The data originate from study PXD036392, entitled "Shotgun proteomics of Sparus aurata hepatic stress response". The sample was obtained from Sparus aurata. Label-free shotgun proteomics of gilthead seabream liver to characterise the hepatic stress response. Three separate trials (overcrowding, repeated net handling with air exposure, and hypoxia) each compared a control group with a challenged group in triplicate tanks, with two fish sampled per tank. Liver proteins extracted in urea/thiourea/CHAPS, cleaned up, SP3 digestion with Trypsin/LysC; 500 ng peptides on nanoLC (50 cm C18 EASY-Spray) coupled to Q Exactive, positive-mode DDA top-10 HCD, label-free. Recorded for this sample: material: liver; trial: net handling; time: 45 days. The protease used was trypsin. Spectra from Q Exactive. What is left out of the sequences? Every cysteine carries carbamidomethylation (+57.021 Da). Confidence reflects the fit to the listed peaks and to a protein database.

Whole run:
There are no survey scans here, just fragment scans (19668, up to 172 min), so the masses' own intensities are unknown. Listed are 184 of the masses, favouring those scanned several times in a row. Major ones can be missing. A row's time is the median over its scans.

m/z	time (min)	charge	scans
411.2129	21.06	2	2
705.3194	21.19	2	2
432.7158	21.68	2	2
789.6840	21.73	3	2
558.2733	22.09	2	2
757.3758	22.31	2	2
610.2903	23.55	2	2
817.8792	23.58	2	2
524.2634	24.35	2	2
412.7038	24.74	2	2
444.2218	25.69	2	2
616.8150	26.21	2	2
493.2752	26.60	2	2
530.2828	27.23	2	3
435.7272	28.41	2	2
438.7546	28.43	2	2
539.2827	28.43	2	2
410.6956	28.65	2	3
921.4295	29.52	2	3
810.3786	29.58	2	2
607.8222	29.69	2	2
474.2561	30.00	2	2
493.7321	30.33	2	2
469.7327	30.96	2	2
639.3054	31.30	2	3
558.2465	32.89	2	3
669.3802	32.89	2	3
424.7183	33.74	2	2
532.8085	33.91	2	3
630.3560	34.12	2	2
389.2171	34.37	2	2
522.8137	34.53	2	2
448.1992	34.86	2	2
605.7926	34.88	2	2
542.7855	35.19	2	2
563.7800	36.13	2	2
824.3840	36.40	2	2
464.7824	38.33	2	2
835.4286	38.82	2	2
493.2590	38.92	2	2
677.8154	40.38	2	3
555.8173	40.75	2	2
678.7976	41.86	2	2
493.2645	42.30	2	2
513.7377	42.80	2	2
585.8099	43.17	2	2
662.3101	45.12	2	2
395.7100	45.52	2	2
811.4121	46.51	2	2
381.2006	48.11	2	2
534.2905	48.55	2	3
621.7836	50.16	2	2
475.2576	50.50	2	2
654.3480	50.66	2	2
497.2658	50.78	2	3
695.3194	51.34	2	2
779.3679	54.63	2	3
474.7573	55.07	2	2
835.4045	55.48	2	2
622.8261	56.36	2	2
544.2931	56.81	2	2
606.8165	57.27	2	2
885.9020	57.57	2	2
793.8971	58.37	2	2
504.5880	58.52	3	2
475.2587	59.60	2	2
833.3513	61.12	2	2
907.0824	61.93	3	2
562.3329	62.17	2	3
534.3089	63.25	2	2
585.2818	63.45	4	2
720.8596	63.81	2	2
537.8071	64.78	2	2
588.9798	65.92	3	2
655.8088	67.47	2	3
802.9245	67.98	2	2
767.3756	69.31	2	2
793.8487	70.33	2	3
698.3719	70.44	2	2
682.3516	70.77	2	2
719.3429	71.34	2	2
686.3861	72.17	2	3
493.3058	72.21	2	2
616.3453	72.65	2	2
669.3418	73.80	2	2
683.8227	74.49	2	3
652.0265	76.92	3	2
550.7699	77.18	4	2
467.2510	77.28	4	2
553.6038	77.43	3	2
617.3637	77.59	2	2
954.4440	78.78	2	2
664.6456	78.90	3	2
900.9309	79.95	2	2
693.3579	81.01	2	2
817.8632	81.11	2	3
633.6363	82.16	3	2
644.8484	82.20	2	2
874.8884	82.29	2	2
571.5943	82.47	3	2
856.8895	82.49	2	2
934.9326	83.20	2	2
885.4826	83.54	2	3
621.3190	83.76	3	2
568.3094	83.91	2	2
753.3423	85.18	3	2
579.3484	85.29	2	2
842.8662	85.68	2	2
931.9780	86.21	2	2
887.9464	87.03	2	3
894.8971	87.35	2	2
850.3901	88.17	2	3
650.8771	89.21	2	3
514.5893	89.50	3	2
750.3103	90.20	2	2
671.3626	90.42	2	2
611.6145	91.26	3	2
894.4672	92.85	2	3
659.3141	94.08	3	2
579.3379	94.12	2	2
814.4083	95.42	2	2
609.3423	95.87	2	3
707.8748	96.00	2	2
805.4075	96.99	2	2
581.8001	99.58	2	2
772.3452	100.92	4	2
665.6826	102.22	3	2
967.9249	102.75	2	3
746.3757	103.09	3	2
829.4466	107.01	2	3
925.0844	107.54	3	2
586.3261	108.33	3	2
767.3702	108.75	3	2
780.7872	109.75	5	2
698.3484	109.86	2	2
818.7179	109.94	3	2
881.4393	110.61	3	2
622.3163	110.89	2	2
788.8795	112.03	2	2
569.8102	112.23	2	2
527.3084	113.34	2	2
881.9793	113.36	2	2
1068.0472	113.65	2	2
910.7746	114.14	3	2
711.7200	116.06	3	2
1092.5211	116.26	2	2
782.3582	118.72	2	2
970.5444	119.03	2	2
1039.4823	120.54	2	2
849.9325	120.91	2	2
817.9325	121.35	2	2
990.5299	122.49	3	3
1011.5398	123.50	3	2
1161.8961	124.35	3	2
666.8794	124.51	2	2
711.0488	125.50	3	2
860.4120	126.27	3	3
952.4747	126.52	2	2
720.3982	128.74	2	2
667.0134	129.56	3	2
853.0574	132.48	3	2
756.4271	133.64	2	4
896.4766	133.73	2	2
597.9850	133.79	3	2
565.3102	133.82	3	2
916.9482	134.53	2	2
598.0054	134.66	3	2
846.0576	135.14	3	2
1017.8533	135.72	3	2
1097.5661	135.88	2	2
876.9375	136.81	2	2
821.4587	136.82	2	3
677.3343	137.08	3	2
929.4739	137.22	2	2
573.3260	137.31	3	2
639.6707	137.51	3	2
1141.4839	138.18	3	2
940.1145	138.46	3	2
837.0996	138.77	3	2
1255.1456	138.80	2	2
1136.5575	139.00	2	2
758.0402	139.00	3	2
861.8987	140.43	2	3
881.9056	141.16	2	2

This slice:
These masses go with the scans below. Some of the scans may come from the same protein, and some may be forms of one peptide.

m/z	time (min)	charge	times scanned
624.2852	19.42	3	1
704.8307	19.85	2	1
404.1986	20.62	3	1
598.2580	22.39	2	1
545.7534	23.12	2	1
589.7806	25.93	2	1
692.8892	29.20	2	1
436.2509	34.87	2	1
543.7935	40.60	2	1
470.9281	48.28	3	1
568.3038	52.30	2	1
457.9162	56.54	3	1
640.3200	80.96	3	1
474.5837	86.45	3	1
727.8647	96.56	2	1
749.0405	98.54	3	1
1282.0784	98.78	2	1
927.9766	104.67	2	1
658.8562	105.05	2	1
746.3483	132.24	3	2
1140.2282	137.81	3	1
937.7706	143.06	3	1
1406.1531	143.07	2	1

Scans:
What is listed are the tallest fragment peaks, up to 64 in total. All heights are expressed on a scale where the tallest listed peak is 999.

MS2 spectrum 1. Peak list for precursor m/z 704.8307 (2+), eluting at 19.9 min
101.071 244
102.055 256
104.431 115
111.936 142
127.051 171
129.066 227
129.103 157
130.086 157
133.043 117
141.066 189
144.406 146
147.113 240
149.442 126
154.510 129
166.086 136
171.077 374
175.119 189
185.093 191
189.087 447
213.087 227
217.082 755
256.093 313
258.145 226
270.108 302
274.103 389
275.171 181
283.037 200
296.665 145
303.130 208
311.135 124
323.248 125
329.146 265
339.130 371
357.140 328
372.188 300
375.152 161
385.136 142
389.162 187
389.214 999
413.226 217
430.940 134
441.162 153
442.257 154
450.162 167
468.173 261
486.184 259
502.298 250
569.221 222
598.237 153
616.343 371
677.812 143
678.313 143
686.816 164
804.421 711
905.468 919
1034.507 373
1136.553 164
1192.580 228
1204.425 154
Fragment annotation: y1 +K (147.113) | y2 +Q (275.171) | y3 +N (389.214) | y4 +I (502.298) | y5 +N (616.343) | y7 +TS (804.421) | y8 +T (905.468) | y9 +E (1034.507) | y11 +GT (1192.580) | b2 +TD (217.082) | b3 +G (274.103) | b4 +T (375.152) | y1-H2O (129.103) | y1-NH3 (130.086) | y2-NH3 (258.145) | y3-NH3 (372.188) | b3-H2O (256.093) | b4-H2O (357.140) | b5-H2O (486.184) | a2 (189.087) | internal-TSN (303.130) | imm(Q) (101.071) | imm(E) (102.055)
Assignment: TDGTETTSNINQK (confidence 99%)
From: Prolyl endopeptidase (LOC115579481, A0A671VTG7)

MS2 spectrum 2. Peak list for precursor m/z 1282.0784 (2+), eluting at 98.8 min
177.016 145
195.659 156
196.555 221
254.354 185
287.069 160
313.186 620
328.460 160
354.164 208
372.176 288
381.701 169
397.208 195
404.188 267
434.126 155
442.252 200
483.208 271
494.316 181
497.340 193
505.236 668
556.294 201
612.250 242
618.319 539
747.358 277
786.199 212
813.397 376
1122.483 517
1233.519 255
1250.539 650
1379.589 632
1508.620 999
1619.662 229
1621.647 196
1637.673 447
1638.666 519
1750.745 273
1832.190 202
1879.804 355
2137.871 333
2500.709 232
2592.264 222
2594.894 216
Fragment annotation: y3 +NDR (404.188) | y4 +T (505.236) | y5 +L (618.319) | y6 +E (747.358) | y9 +CNT (1122.483) | y10 +Q (1250.539) | y11 +E (1379.589) | y12 +E (1508.620) | y13 +E (1637.673) | y14 +L (1750.745) | y15 +E (1879.804) | y17 +EE (2137.871) | b3 +IAQ (313.186) | b7 (813.397) | y10-NH3 (1233.519) | y13-H2O (1619.662) | internal-LEE-H2O (354.164) | internal-LEE (372.176) | y13 isotope (1638.666)
Assignment: IAQLEEELEEEQCNTELTNDR (confidence 99%)
From: Myosin-9 (MYH9, A0A671YF98)

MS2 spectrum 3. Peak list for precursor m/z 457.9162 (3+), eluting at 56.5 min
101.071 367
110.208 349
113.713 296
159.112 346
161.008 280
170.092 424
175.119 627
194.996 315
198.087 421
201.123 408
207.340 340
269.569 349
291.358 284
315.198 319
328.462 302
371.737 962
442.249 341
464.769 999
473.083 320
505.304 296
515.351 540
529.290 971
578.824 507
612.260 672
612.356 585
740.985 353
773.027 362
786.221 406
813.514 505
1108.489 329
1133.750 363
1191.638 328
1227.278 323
Fragment annotation: y1 +R (175.119) | y5++ (315.198) | y6++ +I (371.737) | y8++ +AD (464.769) | y9++ +E (529.290) | y10++ +V (578.824) | y5-NH3 (612.356) | b2-H2O (198.087) | b6-H2O (612.260) | a1 (101.071)
Assignment: QSVEADIANLRR (confidence 99%)
From: Keratin 15 (krt94, A0A671TYG4) (or a close relative)

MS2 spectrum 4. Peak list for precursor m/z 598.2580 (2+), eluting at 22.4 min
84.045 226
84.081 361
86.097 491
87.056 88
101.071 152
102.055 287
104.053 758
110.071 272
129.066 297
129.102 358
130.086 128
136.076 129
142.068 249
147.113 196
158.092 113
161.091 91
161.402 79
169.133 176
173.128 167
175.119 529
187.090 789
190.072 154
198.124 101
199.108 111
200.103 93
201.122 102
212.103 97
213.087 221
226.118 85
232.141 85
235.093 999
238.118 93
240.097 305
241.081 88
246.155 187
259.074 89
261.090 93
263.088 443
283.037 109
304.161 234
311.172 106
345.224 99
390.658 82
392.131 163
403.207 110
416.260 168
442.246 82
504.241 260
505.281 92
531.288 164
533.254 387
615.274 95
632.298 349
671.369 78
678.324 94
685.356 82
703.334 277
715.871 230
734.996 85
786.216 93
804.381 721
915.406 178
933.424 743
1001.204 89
Fragment annotation: y1 +R (175.119) | y2 +E (304.161) | y4 +AE (504.241) | y5 +Q (632.298) | y6 +A (703.334) | y7 +T (804.381) | y8 +E (933.424) | b2 +MM (263.088) | b3 +E (392.131) | y1-NH3 (158.092) | y5-NH3 (615.274) | a2 (235.093) | internal-AQ (200.103) | internal-ME (261.090) | imm(E-H2O) (84.045) | imm(Q) (101.071) | imm(E) (102.055) | imm(M) (104.053)
Assignment: MMETAQAEER (confidence 99%)
From: Ras-related protein Rab-21 (RAB21, A0A671WAL2)

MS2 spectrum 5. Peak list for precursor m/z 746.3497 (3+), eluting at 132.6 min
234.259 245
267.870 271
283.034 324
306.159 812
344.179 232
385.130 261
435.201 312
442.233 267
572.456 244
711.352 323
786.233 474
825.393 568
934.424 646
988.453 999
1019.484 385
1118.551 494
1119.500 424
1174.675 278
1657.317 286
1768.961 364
Fragment annotation: y2 +MR (306.159) | y3 +E (435.201) | y5 +YI (711.352) | y6 +N (825.393) | y7 +Y (988.453) | y8 +M (1119.500) | b9 (934.424) | b11 +LA (1118.551)
Assignment: VPDDHAIADLAMYNYIEMR (confidence 90%)
From: Kynurenine 3-monooxygenase (KMO, A0A671TRG2)

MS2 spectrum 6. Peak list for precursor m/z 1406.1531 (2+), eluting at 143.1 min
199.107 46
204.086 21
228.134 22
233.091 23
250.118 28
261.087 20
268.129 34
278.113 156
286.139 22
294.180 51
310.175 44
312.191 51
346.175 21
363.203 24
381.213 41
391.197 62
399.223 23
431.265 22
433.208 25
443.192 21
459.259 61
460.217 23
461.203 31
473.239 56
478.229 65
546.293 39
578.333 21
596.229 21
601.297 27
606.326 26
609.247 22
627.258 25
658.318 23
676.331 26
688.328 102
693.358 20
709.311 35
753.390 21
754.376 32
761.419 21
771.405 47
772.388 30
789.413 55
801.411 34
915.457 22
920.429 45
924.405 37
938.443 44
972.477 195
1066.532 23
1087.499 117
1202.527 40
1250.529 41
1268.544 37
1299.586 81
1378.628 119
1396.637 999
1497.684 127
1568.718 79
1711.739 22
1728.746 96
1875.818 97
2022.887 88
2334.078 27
Fragment annotation: y2 +YK (310.175) | y3 +Y (473.239) | y4 +Q (601.297) | y5 +S (688.328) | y6 +L (801.411) | y7 +N (915.457) | y8 +G (972.477) | y9 +D (1087.499) | y10 +D (1202.527) | y11 +P (1299.586) | y12 +P (1396.637) | y13 +T (1497.684) | y14 +A (1568.718) | y15 +C (1728.746) | y16 +F (1875.818) | y17 +F (2022.887) | y20 +PTI (2334.078) | b2 +YN (278.113) | b3 +L (391.197) | b4 +S (478.229) | b6 +PT (676.331) | b7 +I (789.413) | y12-H2O (1378.628) | y15-NH3 (1711.739) | b2-NH3 (261.087) | b4-H2O (460.217) | b4-NH3 (461.203) | b6-H2O (658.318) | b7-H2O (771.405) | b7-NH3 (772.388) | b9-NH3 (1066.532) | a2 (250.118) | a3 (363.203) | a7 (761.419) | internal-PT (199.107) | internal-NL (228.134) | internal-SPT-H2O (268.129) | internal-SPT (286.139) | internal-PTI-H2O (294.180) | internal-PTI (312.191) | internal-LSPT (399.223) | internal-PTIF (459.259) | internal-PPDDGN (596.229) | internal-PTIFF (606.326)
Assignment: YNLSPTIFFCATPPDDGNLSQYYK (confidence 99%)
From: Sorbitol dehydrogenase (SORD, A0A671VAM2)

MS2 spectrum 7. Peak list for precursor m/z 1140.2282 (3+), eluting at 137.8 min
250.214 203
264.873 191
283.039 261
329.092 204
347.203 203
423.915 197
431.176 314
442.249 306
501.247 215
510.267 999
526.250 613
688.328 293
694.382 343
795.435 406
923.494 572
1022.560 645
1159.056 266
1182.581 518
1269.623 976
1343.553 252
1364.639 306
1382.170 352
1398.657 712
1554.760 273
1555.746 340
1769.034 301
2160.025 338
Fragment annotation: y3 +ATR (347.203) | y4 +Y (510.267) | y6 +AI (694.382) | y7 +T (795.435) | y8 +Q (923.494) | y9 +V (1022.560) | y10 +C (1182.581) | y11 +S (1269.623) | y12 +E (1398.657) | y14 +GV (1554.760) | b4 (431.176) | b5-H2O (526.250)
Assignment: SVEDLLGAQPHITIECTGVESCVQTAIYATR (confidence 90%)
From: Sorbitol dehydrogenase (SORD, A0A671VAM2)

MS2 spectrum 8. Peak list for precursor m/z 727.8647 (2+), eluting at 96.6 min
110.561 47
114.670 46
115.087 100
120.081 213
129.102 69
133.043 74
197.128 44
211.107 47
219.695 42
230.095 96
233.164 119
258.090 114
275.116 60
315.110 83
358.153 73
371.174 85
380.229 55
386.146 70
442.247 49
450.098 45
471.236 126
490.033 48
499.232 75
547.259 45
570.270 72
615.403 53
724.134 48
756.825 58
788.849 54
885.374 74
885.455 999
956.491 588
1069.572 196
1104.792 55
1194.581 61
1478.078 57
Fragment annotation: y4 (547.259) | y7 +PLQ (885.455) | y8 +A (956.491) | y9 +L (1069.572) | b4 (386.146) | b5 +L (499.232) | b6 +A (570.270) | a4 (358.153) | a5 (471.236) | internal-PC-CO (230.095) | internal-PC (258.090) | internal-GPC (315.110) | internal-PCL (371.174) | imm(C(cam)) (133.043)
Assignment: AGPCLAPLQWEGR (confidence 90%)
From: Mammalian ependymin-related protein 1 (EPDR1, A0A671X211)

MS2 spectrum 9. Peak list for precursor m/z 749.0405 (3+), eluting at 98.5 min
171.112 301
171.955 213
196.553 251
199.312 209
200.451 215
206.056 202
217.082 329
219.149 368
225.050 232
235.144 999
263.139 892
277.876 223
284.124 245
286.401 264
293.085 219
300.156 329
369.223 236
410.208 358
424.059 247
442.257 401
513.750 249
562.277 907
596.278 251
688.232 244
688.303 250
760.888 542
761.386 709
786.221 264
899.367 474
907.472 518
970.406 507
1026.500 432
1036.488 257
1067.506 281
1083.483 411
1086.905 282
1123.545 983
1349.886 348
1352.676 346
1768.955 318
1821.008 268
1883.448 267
Fragment annotation: y3 +PPR (369.223) | y8 (907.472) | y9 +C (1067.506) | y12 +ATL (1352.676) | y14++ +PA (760.888) | b2 +VY (263.139) | b3 +F (410.208) | a2 (235.144) | internal-DPA (284.124) | y14++ isotope (761.386)
Assignment: VYFVTDPAATLCHSSLNPPR (confidence 90%)
From: TAP binding protein (tapasin), tandem duplicate 1 (tapbp.1, A0A671TGC6)

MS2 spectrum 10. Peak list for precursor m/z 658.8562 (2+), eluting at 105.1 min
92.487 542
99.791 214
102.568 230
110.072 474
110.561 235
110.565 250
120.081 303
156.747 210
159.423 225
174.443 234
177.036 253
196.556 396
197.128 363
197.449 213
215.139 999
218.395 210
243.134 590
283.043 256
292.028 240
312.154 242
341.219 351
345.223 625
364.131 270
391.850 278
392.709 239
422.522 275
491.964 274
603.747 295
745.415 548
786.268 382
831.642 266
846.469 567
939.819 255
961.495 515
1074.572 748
Fragment annotation: y3 +LGR (345.223) | y7 (745.415) | y8 +T (846.469) | y9 +D (961.495) | y10 +L (1074.572) | b2 +LE (243.134) | a2 (215.139)
Assignment: LELDTTALDLGR (confidence 90%)
From: TAP binding protein (tapasin), tandem duplicate 1 (tapbp.1, A0A671TGC6)

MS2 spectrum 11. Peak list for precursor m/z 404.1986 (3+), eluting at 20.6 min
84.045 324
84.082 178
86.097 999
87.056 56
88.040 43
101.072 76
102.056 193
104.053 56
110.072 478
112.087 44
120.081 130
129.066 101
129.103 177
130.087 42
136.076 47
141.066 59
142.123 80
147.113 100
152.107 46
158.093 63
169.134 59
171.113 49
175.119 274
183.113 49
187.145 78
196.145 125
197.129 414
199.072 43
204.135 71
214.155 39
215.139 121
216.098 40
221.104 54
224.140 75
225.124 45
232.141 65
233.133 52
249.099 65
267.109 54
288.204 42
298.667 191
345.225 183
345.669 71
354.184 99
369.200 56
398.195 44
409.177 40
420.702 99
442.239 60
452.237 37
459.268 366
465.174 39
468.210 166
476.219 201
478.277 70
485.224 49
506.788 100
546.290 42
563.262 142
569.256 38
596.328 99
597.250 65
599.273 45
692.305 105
Fragment annotation: y1 +R (175.119) | y2 +L (288.204) | y3 +G (345.225) | y4 +N (459.268) | y5 +H (596.328) | y5++ (298.667) | y7++ +DE (420.702) | y8++ +E (485.224) | y1-NH3 (158.093) | y4-NH3 (442.239) | y6-H2O++ (354.184) | y8-H2O++ (476.219) | b2-H2O (224.140) | b2-NH3 (225.124) | b4-H2O (468.210) | b5-H2O (597.250) | a1 (101.072) | a2 (214.155) | precursor-H2O+++ (398.195) | internal-GL (171.113) | internal-EH-H2O (249.099) | internal-EH (267.109) | imm(E-H2O) (84.045) | imm(L/I) (86.097) | imm(N) (87.056) | imm(D) (88.040) | imm(E) (102.056) | imm(H) (110.072) | imm(R-NH3) (112.087)
Assignment: QLEDEHNGLR (confidence 99%)
From: Myosin-9 (MYH9, A0A671YF98)

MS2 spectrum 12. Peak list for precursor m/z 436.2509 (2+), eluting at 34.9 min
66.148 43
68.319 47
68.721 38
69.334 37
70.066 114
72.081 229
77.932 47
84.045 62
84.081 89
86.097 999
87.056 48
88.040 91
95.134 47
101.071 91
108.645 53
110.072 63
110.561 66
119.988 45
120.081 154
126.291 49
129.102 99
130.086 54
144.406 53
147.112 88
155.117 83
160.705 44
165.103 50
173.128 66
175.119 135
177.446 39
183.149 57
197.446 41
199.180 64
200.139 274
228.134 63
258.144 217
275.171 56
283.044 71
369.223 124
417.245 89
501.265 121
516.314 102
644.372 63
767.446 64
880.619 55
Fragment annotation: -
Assignment: unknown

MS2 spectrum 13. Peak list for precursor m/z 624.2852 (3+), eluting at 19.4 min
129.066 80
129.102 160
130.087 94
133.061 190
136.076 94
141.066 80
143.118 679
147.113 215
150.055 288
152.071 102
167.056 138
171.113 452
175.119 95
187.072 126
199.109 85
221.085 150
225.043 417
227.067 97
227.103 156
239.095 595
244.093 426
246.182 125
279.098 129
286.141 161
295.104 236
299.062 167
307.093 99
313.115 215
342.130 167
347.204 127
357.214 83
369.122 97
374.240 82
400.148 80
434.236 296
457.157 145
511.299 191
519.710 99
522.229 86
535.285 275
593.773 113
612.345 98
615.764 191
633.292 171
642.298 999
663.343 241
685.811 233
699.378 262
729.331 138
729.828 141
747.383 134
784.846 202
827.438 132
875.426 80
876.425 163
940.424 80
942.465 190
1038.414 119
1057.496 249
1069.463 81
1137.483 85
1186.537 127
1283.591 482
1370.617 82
Fragment annotation: y1 +K (147.113) | y2 +V (246.182) | y3 +Q (374.240) | y4 +H (511.299) | y5 +T (612.345) | y6 +S (699.378) | y7 +Q (827.438) | y8 +D (942.465) | y9 +D (1057.496) | y10 +E (1186.537) | y10++ (593.773) | y11 +P (1283.591) | y11++ (642.298) | y12 +S (1370.617) | y12++ (685.811) | y13++ +S (729.331) | b2 +VA (171.113) | b3 +D (286.141) | y1-H2O (129.102) | y1-NH3 (130.087) | y3-NH3 (357.214) | y11-H2O++ (633.292) | y14-NH3++ (784.846) | a2 (143.118) | internal-AD (187.072) | internal-PE-CO (199.109) | internal-PE (227.103) | internal-DQ (244.093) | internal-PED (342.130) | internal-PEDD (457.157) | y13++ isotope (729.828)
Assignment: VADQSSPEDDQSTHQVK (confidence 99%)
From: Protein phosphatase 1 regulatory subunit 1B (PPP1R1B, A0A671XFV1)

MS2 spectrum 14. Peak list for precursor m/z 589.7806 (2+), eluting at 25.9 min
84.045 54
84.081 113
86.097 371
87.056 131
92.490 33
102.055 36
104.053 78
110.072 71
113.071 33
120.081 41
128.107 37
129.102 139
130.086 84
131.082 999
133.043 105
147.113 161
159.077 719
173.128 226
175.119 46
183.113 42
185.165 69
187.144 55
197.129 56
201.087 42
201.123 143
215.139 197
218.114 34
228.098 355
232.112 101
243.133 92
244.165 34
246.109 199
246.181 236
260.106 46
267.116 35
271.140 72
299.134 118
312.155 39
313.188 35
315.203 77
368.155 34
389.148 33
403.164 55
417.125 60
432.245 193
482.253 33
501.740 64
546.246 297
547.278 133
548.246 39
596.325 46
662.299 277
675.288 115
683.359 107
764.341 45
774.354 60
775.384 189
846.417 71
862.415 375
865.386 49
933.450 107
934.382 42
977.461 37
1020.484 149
Fragment annotation: y1 +K (147.113) | y2 +V (246.181) | y4 +GE (432.245) | y6 +DD (662.299) | y7 +L (775.384) | y8 +S (862.415) | y9 +A (933.450) | y10 +S (1020.484) | b2 +SA (159.077) | b3 +S (246.109) | y1-H2O (129.102) | y1-NH3 (130.086) | y10-H2O++ (501.740) | b3-H2O (228.098) | b4-H2O (299.134) | a2 (131.082) | a3 (218.114) | internal-SL-CO (173.128) | internal-SL-H2O (183.113) | internal-SL (201.123) | internal-DDGE (417.125) | imm(E-H2O) (84.045) | imm(K-NH3) (84.081) | imm(L/I) (86.097) | imm(E) (102.055)
Assignment: SASASLDDGEVK (confidence 99%)
From: VAMP associated protein B and C (VAPB, A0A671VWK3)
Probably mixed in: LECVEPNCR [z=2] - y1 (175.119) | b2 (243.133) | b3 (403.164) | y4 (546.246) | y5 (675.288) | y6 (774.354) | y7 (934.382)

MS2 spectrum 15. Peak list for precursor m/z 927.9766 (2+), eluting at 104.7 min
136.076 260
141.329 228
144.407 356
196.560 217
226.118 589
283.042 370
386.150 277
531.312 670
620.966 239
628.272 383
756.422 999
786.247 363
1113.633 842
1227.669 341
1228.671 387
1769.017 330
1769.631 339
Fragment annotation: y5 (531.312) | y7 +PQ (756.422) | y10 +PFL (1113.633) | y11 +N (1227.669) | b2 +PQ (226.118) | b3 +C (386.150) | b5 +EI (628.272) | y11 isotope (1228.671)
Assignment: PQCEINPFLPQPSSLK (confidence 90%)
From: TAP binding protein (tapasin), tandem duplicate 1 (tapbp.1, A0A671TGC6)

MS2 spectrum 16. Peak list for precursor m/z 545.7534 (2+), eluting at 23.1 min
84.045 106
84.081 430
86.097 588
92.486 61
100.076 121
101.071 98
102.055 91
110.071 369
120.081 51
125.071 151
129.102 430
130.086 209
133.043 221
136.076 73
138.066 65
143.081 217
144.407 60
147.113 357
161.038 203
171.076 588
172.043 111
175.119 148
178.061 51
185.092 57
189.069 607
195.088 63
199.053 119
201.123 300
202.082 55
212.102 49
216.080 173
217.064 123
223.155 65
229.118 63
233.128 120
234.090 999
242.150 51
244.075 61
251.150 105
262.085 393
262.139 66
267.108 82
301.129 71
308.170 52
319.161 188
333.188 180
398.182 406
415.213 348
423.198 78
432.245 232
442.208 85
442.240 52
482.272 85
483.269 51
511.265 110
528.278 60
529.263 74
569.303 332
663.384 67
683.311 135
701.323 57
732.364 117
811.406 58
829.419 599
Fragment annotation: y1 +K (147.113) | y2 +D (262.139) | y3 +G (319.161) | y4 +I (432.245) | y5 +H (569.303) | y6 +Y (732.364) | y7 +P (829.419) | y7++ (415.213) | b2 +CT (262.085) | y1-H2O (129.102) | y1-NH3 (130.086) | y7-H2O (811.406) | b2-H2O (244.075) | a1 (133.043) | a2 (234.090) | internal-HI-CO (223.155) | internal-HI (251.150) | internal-YH (301.129) | internal-HIG (308.170) | internal-PYH (398.182) | internal-HIGD (423.198) | internal-PYHI (511.265) | internal-PYHIGD (683.311) | imm(K-NH3) (84.081) | imm(L/I) (86.097) | imm(H) (110.071) | imm(Y) (136.076)
Assignment: CTPYHIGDK (confidence 99%)
From: Kynurenine 3-monooxygenase (KMO, A0A671TRG2)

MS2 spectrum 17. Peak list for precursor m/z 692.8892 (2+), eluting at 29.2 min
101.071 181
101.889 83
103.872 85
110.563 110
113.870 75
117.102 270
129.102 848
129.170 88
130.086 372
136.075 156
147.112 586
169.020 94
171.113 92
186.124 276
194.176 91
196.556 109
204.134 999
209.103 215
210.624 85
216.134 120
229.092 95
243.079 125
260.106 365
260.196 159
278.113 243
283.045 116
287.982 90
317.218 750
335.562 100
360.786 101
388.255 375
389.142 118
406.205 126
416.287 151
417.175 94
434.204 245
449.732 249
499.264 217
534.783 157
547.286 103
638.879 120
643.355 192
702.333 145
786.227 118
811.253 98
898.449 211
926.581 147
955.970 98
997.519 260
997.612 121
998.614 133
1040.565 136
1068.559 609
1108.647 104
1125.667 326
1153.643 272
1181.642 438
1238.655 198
Fragment annotation: y1 +K (147.112) | y2 +G (204.134) | y3 +L (317.218) | y4 +A (388.255) | y9 (926.581) | y10 +A (997.612) | y11 +Q (1125.667) | y12++ +C (643.355) | b2 +VC (260.106) | b6 (702.333) | b8 +PV (898.449) | b8++ (449.732) | b9 +V (997.519) | b9++ (499.264) | b10 +A (1068.559) | b10++ (534.783) | b11 +L (1181.642) | b12 +G (1238.655) | y1-H2O (129.102) | y1-NH3 (130.086) | y2-H2O (186.124) | y11-NH3 (1108.647) | a10 (1040.565) | a11 (1153.643) | internal-VA (171.113) | imm(Q) (101.071) | y10 isotope (998.614)
Assignment: VCQASRPVVALGK (confidence 99%)
From: Enoyl-CoA hydratase domain-containing protein 3, mitochondrial (ECHDC3, A0A671XYS3)

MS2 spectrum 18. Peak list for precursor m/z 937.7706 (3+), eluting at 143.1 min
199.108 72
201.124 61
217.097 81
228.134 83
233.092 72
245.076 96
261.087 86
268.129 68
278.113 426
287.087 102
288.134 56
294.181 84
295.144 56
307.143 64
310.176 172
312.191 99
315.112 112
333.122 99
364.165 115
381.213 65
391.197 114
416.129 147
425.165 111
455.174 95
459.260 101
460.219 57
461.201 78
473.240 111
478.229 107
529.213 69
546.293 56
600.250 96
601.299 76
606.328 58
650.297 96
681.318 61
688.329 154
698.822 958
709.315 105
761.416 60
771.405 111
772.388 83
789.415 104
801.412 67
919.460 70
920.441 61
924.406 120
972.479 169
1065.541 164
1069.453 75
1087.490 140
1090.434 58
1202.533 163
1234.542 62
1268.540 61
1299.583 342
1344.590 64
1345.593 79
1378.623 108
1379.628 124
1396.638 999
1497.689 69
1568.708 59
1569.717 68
The same neutral mass as scan 6, in a different charge state and at about the same time. Recurring here: scan 6's y5, y6, y8, y10, y11, y12, y13 and y14.
Fragment annotation: y2 +YK (310.176) | y3 +Y (473.240) | y4 +Q (601.299) | y5 +S (688.329) | y6 +L (801.412) | y8 +GN (972.479) | y10 +DD (1202.533) | y11 +P (1299.583) | y11++ (650.297) | y12 +P (1396.638) | y12++ (698.822) | y13 +T (1497.689) | y14 +A (1568.708) | b2 +YN (278.113) | b3 +L (391.197) | b4 +S (478.229) | b7 +PTI (789.415) | y12-H2O (1378.623) | b2-NH3 (261.087) | b4-H2O (460.219) | b4-NH3 (461.201) | b7-H2O (771.405) | b7-NH3 (772.388) | b8-NH3 (919.460) | b9-H2O (1065.541) | a7 (761.416) | internal-PT (199.108) | internal-LS (201.124) | internal-NL (228.134) | internal-PTI-H2O (294.181) | internal-FF (295.144) | internal-PTI (312.191) | internal-CAT-H2O (315.112) | internal-CAT (333.122) | internal-PPDD (425.165) | internal-FFC (455.174) | internal-PTIF (459.260) | internal-PTIFF (606.328) | y12-H2O isotope (1379.628) | y14 isotope (1569.717)
Assignment: YNLSPTIFFCATPPDDGNLSQYYK (confidence 99%)
From: Sorbitol dehydrogenase (SORD, A0A671VAM2)

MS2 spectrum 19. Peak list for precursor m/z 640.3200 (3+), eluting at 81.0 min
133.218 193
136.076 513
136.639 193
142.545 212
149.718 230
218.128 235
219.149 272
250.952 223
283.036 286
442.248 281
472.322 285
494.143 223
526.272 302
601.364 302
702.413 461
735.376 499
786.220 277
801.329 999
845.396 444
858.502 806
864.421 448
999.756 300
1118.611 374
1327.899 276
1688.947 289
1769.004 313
Fragment annotation: y4 (472.322) | y5 +E (601.364) | y6 +T (702.413) | y8 +GV (858.502) | y10 +PY (1118.611) | b5 (526.272) | b7 +CD (801.329) | imm(Y) (136.076)
Assignment: RPSANCDPYGVTEALIR (confidence 90%)
From: Glutamine synthetase (GLUL, A0A671Z0C8)

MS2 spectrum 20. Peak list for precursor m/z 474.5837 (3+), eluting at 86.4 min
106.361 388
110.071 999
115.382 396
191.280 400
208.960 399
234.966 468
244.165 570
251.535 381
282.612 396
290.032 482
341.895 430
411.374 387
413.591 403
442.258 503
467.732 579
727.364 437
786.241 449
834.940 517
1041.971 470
Fragment annotation: y2 +PK (244.165) | b8++ (467.732) | imm(H) (110.071)
Assignment: HVDNFLHAIMPK (confidence 60%)
From: Kynurenine 3-monooxygenase (KMO, A0A671TRG2), if the peptide is right

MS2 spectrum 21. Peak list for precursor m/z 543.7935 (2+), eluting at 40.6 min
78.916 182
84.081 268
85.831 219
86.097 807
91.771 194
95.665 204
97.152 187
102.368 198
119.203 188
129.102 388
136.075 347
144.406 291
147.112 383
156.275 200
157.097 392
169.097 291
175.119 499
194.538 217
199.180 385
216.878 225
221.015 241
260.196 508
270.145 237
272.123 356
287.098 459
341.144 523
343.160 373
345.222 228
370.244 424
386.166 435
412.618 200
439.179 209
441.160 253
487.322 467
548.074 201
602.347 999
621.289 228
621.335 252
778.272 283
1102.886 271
Fragment annotation: y1 +K (147.112) | y2 +I (260.196) | y4 +VQ (487.322) | y5 +D (602.347) | b2 +VG (157.097) | b3 +D (272.123) | b4 +N (386.166) | y3-H2O (370.244) | a2 (129.102) | internal-GDN (287.098) | internal-DVQ (343.160) | imm(K-NH3) (84.081) | imm(L/I) (86.097)
Assignment: VGDNVDVQIK (confidence 99%)
From: H1.0 linker histone (H1-0, A0A671WK06)

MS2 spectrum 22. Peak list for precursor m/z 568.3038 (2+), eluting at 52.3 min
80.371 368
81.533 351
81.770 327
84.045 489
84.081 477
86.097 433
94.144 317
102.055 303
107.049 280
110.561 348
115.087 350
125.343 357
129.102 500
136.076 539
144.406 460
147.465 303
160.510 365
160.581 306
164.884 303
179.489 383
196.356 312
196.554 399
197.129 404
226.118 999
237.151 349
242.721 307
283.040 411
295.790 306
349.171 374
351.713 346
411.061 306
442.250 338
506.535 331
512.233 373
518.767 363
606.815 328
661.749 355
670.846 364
Fragment annotation: y3 +SDK (349.171) | y4 +Y (512.233) | y9++ (518.767) | b2 +VP (197.129) | y1-H2O (129.102) | imm(Q-NH3) (84.045) | imm(K-NH3) (84.081) | imm(L/I) (86.097) | imm(Y) (136.076)
Assignment: VPQISVYSDK (confidence 90%)
From: Bile salt export pump (ABCB11, A0A671Y7U9)

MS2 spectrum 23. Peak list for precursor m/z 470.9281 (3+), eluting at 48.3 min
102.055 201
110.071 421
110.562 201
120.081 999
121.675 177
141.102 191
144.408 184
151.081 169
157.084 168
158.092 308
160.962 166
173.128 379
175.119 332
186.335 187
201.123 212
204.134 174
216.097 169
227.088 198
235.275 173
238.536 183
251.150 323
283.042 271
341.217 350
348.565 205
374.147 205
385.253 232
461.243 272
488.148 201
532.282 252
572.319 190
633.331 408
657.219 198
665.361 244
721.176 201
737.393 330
Fragment annotation: y1 +R (175.119) | y4 +SQA (461.243) | y5 +A (532.282) | y6 +T (633.331) | b2 +LH (251.150) | b6 (665.361) | y1-NH3 (158.092) | imm(E) (102.055) | imm(H) (110.071)
Assignment: LHTLEALTASQAR (confidence 99%)
From: Acyl-CoA-binding domain-containing protein 5 (ACBD5, A0A671WJU3)

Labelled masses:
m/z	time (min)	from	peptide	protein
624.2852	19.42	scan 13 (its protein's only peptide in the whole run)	VADQSSPEDDQSTHQVK	PPP1R1B (rests on one peptide)
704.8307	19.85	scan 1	TDGTETTSNINQK	Prolyl endopeptidase (A0A671VTG7)
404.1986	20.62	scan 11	QLEDEHNGLR	MYH9
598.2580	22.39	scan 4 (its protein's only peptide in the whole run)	MMETAQAEER	RAB21 (rests on one peptide)
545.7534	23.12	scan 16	CTPYHIGDK	KMO
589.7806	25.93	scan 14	SASASLDDGEVK	VAPB
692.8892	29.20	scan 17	VCQASRPVVALGK	ECHDC3
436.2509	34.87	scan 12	not assigned	-
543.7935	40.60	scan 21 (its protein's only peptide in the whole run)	VGDNVDVQIK	H1-0 (rests on one peptide)
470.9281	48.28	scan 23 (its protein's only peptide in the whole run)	LHTLEALTASQAR	ACBD5 (rests on one peptide)
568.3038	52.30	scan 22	VPQISVYSDK	ABCB11
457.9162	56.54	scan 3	QSVEADIANLRR	krt94 (or a close relative)
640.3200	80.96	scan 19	RPSANCDPYGVTEALIR	GLUL
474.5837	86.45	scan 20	HVDNFLHAIMPK (uncertain)	KMO, if the peptide is right
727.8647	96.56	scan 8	AGPCLAPLQWEGR	EPDR1
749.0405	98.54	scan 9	VYFVTDPAATLCHSSLNPPR	tapbp.1
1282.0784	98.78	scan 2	IAQLEEELEEEQCNTELTNDR	MYH9
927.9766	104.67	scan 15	PQCEINPFLPQPSSLK	tapbp.1
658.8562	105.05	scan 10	LELDTTALDLGR	tapbp.1
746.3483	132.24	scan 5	VPDDHAIADLAMYNYIEMR	KMO
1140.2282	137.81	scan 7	SVEDLLGAQPHITIECTGVESCVQTAIYATR	SORD
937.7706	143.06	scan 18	YNLSPTIFFCATPPDDGNLSQYYK	SORD
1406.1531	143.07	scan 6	YNLSPTIFFCATPPDDGNLSQYYK	SORD

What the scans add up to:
- Scans 2 and 11: 2 peptides of Myosin-9 (MYH9, A0A671YF98). These scans cover residues 1337-1346 and 1735-1755 of its 1961 residues.
- Scans 5 and 16: 2 peptides of Kynurenine 3-monooxygenase (KMO, A0A671TRG2). These scans cover residues 293-301 and 353-371 of its 471 residues. Scan 20 may belong here too.
- Scans 6, 7 and 18: 2 peptides of Sorbitol dehydrogenase (SORD, A0A671VAM2). These scans cover residues 107-130 and 232-262 of its 354 residues.
- Scans 9, 10 and 15: 3 peptides of TAP binding protein (tapasin), tandem duplicate 1 (tapbp.1, A0A671TGC6). These scans cover residues 80-99, 105-120 and 360-371 of its 442 residues.